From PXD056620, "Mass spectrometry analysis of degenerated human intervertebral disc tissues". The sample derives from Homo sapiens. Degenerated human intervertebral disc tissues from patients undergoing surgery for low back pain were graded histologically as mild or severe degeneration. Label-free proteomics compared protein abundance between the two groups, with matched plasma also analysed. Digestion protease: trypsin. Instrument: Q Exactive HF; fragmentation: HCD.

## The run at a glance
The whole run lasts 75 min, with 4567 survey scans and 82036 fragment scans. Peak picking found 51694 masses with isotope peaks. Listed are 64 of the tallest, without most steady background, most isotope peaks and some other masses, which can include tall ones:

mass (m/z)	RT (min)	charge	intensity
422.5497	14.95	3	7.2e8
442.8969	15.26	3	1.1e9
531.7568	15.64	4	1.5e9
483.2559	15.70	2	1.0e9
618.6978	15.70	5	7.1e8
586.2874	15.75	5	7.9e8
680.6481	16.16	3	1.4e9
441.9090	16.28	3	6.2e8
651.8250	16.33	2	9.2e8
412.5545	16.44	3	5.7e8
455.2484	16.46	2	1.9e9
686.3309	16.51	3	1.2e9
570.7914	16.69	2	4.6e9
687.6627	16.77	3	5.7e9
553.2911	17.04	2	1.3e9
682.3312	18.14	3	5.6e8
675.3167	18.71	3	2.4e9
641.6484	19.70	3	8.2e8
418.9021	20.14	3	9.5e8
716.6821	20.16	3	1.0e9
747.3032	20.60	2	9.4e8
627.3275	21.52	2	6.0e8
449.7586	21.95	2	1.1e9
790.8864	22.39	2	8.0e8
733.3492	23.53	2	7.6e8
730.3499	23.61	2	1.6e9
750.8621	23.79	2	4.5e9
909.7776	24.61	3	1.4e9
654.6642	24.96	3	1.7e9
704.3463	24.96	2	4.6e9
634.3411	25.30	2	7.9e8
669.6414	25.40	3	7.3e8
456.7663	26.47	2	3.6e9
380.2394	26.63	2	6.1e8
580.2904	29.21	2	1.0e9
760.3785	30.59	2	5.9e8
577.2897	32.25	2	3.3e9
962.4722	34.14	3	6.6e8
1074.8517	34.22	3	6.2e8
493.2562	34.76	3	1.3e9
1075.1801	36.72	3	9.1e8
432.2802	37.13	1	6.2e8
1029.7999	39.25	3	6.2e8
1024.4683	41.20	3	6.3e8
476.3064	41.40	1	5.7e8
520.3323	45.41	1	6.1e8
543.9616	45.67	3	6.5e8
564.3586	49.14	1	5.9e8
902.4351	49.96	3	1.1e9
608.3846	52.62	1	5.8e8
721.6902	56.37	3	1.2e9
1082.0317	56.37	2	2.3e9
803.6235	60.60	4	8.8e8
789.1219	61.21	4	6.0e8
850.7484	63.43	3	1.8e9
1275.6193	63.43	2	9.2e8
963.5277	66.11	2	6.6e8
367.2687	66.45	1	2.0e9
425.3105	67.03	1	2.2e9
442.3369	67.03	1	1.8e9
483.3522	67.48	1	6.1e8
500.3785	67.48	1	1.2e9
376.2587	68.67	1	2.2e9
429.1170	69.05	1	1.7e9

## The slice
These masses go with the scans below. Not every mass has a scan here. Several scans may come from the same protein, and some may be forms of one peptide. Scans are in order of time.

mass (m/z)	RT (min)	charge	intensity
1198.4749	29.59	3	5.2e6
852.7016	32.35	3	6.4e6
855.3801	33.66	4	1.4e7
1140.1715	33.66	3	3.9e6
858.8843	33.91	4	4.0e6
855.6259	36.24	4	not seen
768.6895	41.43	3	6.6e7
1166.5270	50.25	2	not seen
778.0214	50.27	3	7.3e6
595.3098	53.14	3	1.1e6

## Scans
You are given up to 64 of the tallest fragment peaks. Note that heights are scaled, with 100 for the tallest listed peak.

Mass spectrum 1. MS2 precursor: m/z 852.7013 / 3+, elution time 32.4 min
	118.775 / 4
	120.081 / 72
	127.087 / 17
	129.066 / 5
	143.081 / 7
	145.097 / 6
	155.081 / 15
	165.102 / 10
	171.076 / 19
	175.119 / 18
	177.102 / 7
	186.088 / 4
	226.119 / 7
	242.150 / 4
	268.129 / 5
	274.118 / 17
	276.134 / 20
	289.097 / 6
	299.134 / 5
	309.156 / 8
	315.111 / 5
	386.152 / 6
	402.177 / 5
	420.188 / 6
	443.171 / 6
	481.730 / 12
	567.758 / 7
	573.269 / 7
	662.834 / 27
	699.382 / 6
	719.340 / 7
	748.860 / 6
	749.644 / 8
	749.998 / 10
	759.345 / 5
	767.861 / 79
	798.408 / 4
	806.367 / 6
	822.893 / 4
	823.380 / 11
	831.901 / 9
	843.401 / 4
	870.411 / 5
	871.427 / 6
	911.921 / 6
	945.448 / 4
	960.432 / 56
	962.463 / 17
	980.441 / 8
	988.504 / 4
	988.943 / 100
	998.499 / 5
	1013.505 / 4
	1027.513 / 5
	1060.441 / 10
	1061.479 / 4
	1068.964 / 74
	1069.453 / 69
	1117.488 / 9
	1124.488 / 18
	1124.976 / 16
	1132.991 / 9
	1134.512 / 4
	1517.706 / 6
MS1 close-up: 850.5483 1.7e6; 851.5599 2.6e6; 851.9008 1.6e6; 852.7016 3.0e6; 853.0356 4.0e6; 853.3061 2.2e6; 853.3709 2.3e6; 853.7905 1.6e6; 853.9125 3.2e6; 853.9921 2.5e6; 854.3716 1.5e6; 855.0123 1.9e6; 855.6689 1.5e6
Sequences that fit:
1. GSFQC(+57.02)GPC(+57.02)QPGFVGDQASGC(+57.02)QRR (99%)
Identified fragments:
- Imm-F, 120.081
- internal-GP-CO, 127.087
- internal-GP, 155.081
- y1, 175.119
- internal-QP, 226.119
- b3-H2O, 274.118
- internal-FQ, 276.134
- internal-QC(+57.02), 289.097
- internal-C(+57.02)GP, 315.111
- internal-PC(+57.02)Q, 386.152
- b4-H2O, 402.177
- b4, 420.188
- internal-QC(+57.02)GP, 443.171
- y8++, 481.730
- y10++, 567.758
- internal-PGFVGD, 573.269
- y13++, 719.340
- y14-NH3++, 759.345
- y14++, 767.861
- y15-H2O++, 822.893
- y15-NH3++, 823.380
- y15++, 831.901
- y16++, 911.921
- y8-NH3, 945.448
- y17++, 960.432
- y8, 962.463
- y18-NH3++, 980.441
- y18++, 988.943
- y9-NH3, 1060.441
- y19++, 1068.964
- y10-NH3, 1117.488
- y20-NH3++, 1124.488
- y20++, 1132.991
- y10, 1134.512
- y14-NH3, 1517.706

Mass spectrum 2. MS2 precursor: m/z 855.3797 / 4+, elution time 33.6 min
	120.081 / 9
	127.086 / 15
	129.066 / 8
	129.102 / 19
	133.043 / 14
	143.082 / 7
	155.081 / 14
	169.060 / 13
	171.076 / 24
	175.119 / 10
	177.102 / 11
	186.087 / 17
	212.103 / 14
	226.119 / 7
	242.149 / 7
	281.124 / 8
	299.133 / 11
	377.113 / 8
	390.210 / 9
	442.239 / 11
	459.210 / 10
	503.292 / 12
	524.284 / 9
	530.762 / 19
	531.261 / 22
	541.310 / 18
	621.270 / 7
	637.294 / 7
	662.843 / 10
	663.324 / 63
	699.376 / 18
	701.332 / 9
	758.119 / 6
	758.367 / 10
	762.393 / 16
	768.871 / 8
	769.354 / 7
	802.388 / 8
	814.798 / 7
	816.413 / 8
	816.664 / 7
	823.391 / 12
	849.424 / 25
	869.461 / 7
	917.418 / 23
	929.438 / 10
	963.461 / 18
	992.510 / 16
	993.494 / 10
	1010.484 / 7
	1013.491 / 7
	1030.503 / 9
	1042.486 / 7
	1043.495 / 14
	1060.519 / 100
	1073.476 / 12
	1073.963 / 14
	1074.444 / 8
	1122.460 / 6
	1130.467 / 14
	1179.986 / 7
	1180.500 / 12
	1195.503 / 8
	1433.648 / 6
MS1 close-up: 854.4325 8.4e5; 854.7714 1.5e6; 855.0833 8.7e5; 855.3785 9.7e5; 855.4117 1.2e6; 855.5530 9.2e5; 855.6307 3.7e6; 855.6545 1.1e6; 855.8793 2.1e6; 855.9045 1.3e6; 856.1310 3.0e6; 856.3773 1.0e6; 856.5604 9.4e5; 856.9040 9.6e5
Sequences that fit:
1. ANKQVC(+57.02)TDINEC(+57.02)ETGQHNC(+57.02)VPNSVC(+57.02)INTR (99%)
Identified fragments:
- Imm-C(cam), 133.043
- b2-NH3, 169.060
- y1, 175.119
- b2, 186.087
- internal-PN, 212.103
- internal-PNS-H2O, 281.124
- internal-PNS, 299.133
- internal-C(+57.02)TD, 377.113
- y3, 390.210
- b4, 442.239
- b8++, 459.210
- y4, 503.292
- b5-NH3, 524.284
- y9++, 530.762
- y9++ isotope, 531.261
- b5, 541.310
- b11++, 637.294
- y5, 663.324
- b6, 701.332
- y6, 762.393
- b7, 802.388
- y7, 849.424
- b8, 917.418
- y8, 963.461
- b9, 1030.503
- y9-NH3, 1043.495
- y9, 1060.519
- y18++, 1073.476
- b19++, 1130.467
- b20++, 1179.986
- y12, 1433.648

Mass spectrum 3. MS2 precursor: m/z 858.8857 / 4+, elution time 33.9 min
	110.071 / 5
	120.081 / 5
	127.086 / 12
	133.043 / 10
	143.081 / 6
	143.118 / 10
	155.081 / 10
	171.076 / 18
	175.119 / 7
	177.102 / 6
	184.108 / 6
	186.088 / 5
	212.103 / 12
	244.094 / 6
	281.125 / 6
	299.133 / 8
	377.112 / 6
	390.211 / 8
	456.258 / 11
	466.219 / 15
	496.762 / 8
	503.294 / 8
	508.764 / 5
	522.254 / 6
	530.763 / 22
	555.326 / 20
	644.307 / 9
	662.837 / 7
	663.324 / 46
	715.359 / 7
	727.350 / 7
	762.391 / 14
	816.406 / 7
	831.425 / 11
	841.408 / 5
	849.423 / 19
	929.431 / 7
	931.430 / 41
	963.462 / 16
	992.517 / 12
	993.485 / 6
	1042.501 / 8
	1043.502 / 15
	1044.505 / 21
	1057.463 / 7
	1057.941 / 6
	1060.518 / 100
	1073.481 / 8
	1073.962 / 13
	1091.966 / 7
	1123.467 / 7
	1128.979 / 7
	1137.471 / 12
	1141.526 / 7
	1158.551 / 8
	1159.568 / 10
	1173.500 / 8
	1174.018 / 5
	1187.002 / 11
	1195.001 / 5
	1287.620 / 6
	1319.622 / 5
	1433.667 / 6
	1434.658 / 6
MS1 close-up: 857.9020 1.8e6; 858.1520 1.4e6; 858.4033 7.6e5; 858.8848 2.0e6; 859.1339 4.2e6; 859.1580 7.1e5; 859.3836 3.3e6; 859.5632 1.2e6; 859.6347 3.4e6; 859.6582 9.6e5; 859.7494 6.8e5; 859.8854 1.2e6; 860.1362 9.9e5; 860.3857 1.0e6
Relative to scan 2, this peptide measures about 14.02 Da heavier. The peaks in common include scan 2's y5, y6, y7, y8, y9, y9++, y12 and y18++. Shifted by that mass: scan 2's b4 to 456.258, b5 to 555.326, b6 to 715.359, b7 to 816.406, b8 to 931.430.
Sequences that fit:
1. ANK(+14.02)QVC(+57.02)TDINEC(+57.02)ETGQHNC(+57.02)VPNSVC(+57.02)INTR (85%)
Identified fragments:
- Imm-H, 110.071
- Imm-C(cam), 133.043
- y1, 175.119
- internal-PN-CO, 184.108
- b2, 186.088
- internal-PN, 212.103
- internal-NE, 244.094
- internal-PNS-H2O, 281.125
- internal-PNS, 299.133
- internal-C(+57.02)TD, 377.112
- y3, 390.211
- b4, 456.258
- b8++, 466.219
- y4, 503.294
- y9-NH3++, 522.254
- y9++, 530.763
- b5, 555.326
- b11++, 644.307
- y5, 663.324
- b6, 715.359
- y6, 762.391
- b7, 816.406
- y7-H2O, 831.425
- y7, 849.423
- b8, 931.430
- y8, 963.462
- y9-H2O, 1042.501
- y9-NH3, 1043.502
- b9, 1044.505
- b18++, 1057.463
- y9, 1060.518
- y18++, 1073.481
- b19++, 1137.471
- b10-NH3, 1141.526
- b10, 1158.551
- b20++, 1187.002
- y20++, 1195.001
- b11, 1287.620
- y11, 1319.622
- y12, 1433.667
- y12 isotope, 1434.658

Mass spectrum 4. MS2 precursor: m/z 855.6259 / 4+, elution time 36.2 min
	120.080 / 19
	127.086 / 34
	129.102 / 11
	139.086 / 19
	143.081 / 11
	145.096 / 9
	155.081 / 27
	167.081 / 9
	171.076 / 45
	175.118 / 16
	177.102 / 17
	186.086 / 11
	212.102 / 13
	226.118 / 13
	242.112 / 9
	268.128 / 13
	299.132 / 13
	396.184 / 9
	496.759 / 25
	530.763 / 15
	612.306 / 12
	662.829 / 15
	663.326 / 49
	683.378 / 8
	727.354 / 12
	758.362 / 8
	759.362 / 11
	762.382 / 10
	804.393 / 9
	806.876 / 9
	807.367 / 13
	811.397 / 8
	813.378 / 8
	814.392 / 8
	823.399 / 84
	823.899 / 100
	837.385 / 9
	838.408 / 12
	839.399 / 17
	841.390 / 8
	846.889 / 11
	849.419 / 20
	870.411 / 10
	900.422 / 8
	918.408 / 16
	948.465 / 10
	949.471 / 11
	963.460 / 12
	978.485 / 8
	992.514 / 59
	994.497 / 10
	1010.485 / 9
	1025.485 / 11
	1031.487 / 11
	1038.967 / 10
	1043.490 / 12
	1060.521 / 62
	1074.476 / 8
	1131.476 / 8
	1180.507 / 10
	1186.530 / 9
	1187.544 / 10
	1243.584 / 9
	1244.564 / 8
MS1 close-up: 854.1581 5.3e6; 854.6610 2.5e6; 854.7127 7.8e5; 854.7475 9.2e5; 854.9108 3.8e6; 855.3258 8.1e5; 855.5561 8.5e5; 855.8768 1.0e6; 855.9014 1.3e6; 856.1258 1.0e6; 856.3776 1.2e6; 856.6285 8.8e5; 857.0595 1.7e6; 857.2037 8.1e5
Against scan 2, the neutral mass is about 0.98 Da heavier. Shared peaks include that scan's b2, y1, y5, y6, y7, y8, y9 and y9++. Moved by the same mass: scan 2's b8 to 918.408, b9 to 1031.487.
Sequences that fit:
1. ANKQ(+0.98)VC(+57.02)TDINEC(+57.02)ETGQHNC(+57.02)VPNSVC(+57.02)INTR (50%)
2. AN(+0.98)KQVC(+57.02)TDINEC(+57.02)ETGQHNC(+57.02)VPNSVC(+57.02)INTR (30%)
Identified fragments, taking the likeliest candidate:
- y1, 175.118
- b2, 186.086
- internal-PNS, 299.132
- y9++, 530.763
- y5, 663.326
- y6, 762.382
- y14-NH3++, 841.390
- y7, 849.419
- b8, 918.408
- y8, 963.460
- b9, 1031.487
- y9-NH3, 1043.490
- y9, 1060.521
- b20++, 1180.507

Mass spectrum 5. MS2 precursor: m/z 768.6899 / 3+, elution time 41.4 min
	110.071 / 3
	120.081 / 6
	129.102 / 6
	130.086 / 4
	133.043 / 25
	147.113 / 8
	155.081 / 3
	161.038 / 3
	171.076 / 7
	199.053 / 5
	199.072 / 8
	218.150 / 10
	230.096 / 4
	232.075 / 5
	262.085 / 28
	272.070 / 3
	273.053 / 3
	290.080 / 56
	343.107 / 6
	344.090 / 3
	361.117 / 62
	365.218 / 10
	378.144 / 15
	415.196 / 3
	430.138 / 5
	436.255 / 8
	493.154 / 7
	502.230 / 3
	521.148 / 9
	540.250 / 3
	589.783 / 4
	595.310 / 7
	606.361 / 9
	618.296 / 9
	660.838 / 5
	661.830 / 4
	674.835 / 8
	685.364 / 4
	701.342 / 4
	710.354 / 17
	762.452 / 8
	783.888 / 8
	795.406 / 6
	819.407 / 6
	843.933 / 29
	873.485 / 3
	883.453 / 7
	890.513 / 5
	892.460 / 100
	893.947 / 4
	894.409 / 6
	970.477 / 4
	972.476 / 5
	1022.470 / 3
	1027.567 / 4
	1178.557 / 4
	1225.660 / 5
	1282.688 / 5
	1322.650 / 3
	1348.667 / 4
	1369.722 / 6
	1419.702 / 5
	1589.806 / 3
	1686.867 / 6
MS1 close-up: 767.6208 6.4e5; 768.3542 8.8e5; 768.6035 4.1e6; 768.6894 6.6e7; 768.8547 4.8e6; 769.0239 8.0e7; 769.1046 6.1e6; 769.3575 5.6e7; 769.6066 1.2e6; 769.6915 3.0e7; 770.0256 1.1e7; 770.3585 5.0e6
Sequences that fit:
1. C(+57.02)EAC(+57.02)PPGYSGPTHQGVGLAFAK (99%)
Identified fragments:
- Imm-H, 110.071
- Imm-F, 120.081
- y1-H2O, 129.102
- y1-NH3, 130.086
- a1, 133.043
- y1, 147.113
- internal-PG, 155.081
- y2, 218.150
- internal-AC(+57.02), 232.075
- a2, 262.085
- b2-H2O, 272.070
- b2, 290.080
- b3-H2O, 343.107
- b3, 361.117
- y3, 365.218
- internal-PPGY, 415.196
- y4, 436.255
- a4, 493.154
- internal-PPGYS, 502.230
- b4, 521.148
- y6, 606.361
- y14++, 685.364
- y8, 762.452
- y16++, 795.406
- y17++, 843.933
- y9-NH3, 873.485
- y18-H2O++, 883.453
- y9, 890.513
- y18++, 892.460
- y19++, 972.476
- y10, 1027.567
- y12, 1225.660
- y13, 1282.688
- y14, 1369.722
- y16, 1589.806
- y17, 1686.867

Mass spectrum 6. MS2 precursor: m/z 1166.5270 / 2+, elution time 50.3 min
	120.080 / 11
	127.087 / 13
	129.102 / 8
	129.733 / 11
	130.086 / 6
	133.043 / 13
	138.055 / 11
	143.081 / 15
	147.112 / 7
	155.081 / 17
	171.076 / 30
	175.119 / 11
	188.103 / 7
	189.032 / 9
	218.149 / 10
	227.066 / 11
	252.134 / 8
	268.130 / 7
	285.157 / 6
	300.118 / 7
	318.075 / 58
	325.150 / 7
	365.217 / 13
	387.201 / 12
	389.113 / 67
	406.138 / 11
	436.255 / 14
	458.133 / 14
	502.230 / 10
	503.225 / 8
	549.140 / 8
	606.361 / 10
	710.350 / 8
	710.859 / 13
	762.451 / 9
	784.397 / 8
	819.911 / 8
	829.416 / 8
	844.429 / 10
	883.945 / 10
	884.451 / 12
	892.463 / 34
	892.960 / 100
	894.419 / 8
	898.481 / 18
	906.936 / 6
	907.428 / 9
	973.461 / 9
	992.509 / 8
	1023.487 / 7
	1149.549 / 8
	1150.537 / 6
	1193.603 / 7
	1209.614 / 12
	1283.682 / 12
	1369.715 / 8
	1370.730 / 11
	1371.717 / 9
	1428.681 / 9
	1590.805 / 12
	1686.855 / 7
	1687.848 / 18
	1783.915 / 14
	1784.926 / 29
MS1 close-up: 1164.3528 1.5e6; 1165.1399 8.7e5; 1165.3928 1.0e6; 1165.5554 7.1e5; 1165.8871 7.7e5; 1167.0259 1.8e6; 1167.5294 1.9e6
Compared with scan 5, this peptide measures about 27.99 Da heavier. Recurring here: scan 5's y2, y3, y4, y6, y8, y14, y17 and y18++. Shifted by that mass: that scan's b2 to 318.075, b3 to 389.113, b4 to 549.140.
Sequences that fit:
1. (+27.99)-C(+57.02)EAC(+57.02)PPGYSGPTHQGVGLAFAK (90%)
Identified fragments:
- Imm-F, 120.080
- y1-H2O, 129.102
- y1-NH3, 130.086
- Imm-C(cam), 133.043
- y1, 147.112
- b1, 189.032
- y2, 218.149
- internal-PPG, 252.134
- internal-QGV, 285.157
- b2, 318.075
- y3, 365.217
- b3, 389.113
- y4, 436.255
- internal-PPGYS, 502.230
- b4, 549.140
- y6, 606.361
- y8, 762.451
- y18-NH3++, 883.945
- y18-NH3++ isotope, 884.451
- y18++, 892.463
- y14, 1369.715
- y14 isotope, 1370.730
- y17, 1686.855
- y18, 1783.915
- y18 isotope, 1784.926

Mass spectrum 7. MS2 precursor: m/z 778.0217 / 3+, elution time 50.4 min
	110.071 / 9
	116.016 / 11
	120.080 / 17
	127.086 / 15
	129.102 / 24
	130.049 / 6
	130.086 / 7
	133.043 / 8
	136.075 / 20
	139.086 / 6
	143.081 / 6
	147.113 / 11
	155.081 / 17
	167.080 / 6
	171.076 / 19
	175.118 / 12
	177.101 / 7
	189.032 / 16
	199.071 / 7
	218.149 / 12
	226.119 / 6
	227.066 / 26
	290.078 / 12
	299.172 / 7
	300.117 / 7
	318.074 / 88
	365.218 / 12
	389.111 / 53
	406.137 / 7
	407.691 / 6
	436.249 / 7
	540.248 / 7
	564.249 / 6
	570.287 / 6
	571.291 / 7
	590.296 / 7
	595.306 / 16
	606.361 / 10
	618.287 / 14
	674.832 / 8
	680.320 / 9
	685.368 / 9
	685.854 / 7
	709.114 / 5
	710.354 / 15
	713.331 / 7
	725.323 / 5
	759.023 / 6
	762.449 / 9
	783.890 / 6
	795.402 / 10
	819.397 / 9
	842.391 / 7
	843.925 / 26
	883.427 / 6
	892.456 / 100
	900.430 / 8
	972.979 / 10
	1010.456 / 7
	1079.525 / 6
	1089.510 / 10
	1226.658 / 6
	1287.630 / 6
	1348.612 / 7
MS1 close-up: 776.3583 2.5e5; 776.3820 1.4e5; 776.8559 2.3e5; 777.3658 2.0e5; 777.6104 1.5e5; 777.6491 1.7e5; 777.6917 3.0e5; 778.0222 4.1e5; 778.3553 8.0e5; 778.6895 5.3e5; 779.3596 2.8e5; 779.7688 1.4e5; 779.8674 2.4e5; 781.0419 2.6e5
Same neutral mass as scan 6, in a different charge state and at about the same time. The peaks in common include scan 6's b3, y1, y2, y3, y4, y6, y8 and y18++.
Sequences that fit:
1. (+27.99)-C(+57.02)EAC(+57.02)PPGYSGPTHQGVGLAFAK (90%)
Identified fragments:
- Imm-H, 110.071
- Imm-F, 120.080
- internal-PG-CO, 127.086
- y1-H2O, 129.102
- y1-NH3, 130.086
- Imm-C(cam), 133.043
- Imm-Y, 136.075
- y1, 147.113
- internal-PG, 155.081
- b1, 189.032
- y2, 218.149
- a2, 290.078
- b2, 318.074
- y3, 365.218
- b3, 389.111
- y4, 436.249
- y6, 606.361
- y14++, 685.368
- y8, 762.449
- y16++, 795.402
- y17++, 843.925
- y18++, 892.456

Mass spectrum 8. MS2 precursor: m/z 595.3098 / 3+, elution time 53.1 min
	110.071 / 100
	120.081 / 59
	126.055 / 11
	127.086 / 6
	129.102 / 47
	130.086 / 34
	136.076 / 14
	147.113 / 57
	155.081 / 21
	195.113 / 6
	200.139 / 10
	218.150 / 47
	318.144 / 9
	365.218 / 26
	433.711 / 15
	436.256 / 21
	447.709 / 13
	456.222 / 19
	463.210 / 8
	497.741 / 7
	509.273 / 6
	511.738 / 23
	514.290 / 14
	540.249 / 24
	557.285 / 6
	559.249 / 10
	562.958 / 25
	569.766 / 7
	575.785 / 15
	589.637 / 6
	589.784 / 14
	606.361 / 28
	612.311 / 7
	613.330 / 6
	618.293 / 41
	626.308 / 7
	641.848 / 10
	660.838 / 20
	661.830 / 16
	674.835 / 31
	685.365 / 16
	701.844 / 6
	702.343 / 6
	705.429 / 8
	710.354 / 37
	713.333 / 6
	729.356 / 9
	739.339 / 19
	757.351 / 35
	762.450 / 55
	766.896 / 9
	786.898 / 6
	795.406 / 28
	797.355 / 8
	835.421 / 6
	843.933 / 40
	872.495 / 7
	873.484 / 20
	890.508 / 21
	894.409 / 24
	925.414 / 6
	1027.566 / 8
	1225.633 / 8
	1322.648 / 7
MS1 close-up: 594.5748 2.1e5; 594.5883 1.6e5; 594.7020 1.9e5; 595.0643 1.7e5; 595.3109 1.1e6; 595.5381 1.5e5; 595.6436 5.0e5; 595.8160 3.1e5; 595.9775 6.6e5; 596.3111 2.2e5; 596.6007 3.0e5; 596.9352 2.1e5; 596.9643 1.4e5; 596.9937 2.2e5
Against scan 5, this peptide measures about 520.14 Da lighter. Recurring here: that scan's y4, y6, y8, y9, y10, y14++, y16++ and y17++.
Sequences that fit:
1. PPGYSGPTHQGVGLAFAK (99%)
Identified fragments:
- Imm-H, 110.071
- Imm-F, 120.081
- internal-PG-CO, 127.086
- y1-H2O, 129.102
- y1-NH3, 130.086
- Imm-Y, 136.076
- y1, 147.113
- internal-PG, 155.081
- b2, 195.113
- y2-H2O, 200.139
- y2, 218.150
- internal-PGY, 318.144
- y3, 365.218
- y4, 436.256
- b9++, 447.709
- b10++, 511.738
- y10++, 514.290
- b11++, 540.249
- b6, 559.249
- y17+++, 562.958
- p-NH3+++, 589.637
- b12++, 589.784
- y6, 606.361
- b13++, 618.293
- y13++, 641.848
- b14++, 674.835
- y14++, 685.365
- b15-NH3++, 701.844
- b15-NH3++ isotope, 702.343
- y7, 705.429
- b15++, 710.354
- a8, 729.356
- b8-H2O, 739.339
- b8, 757.351
- y8, 762.450
- y15++, 766.896
- y16-NH3++, 786.898
- y16++, 795.406
- y17-NH3++, 835.421
- y17++, 843.933
- y9-NH3, 873.484
- y9, 890.508
- b9, 894.409
- y10, 1027.566

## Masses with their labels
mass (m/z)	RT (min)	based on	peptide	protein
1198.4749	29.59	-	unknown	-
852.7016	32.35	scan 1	GSFQC(+57.02)GPC(+57.02)QPGFVGDQASGC(+57.02)QRR	COMP
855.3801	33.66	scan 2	ANKQVC(+57.02)TDINEC(+57.02)ETGQHNC(+57.02)VPNSVC(+57.02)INTR	COMP
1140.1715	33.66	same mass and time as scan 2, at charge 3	ANKQVC(+57.02)TDINEC(+57.02)ETGQHNC(+57.02)VPNSVC(+57.02)INTR	COMP
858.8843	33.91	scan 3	ANK(+14.02)QVC(+57.02)TDINEC(+57.02)ETGQHNC(+57.02)VPNSVC(+57.02)INTR	COMP
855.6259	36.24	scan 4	ANKQ(+0.98)VC(+57.02)TDINEC(+57.02)ETGQHNC(+57.02)VPNSVC(+57.02)INTR (uncertain)	COMP, if the peptide is right
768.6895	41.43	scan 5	C(+57.02)EAC(+57.02)PPGYSGPTHQGVGLAFAK	COMP
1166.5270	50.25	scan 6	(+27.99)-C(+57.02)EAC(+57.02)PPGYSGPTHQGVGLAFAK	COMP
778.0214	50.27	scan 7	(+27.99)-C(+57.02)EAC(+57.02)PPGYSGPTHQGVGLAFAK	COMP
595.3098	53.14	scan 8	PPGYSGPTHQGVGLAFAK	COMP

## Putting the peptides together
- Scans 1, 2, 3, 5, 6, 7 and 8: 4 peptides of Cartilage oligomeric matrix protein (COMP, P49747). These scans cover residues 151-224 of its 757 residues. Scan 4 may belong here too.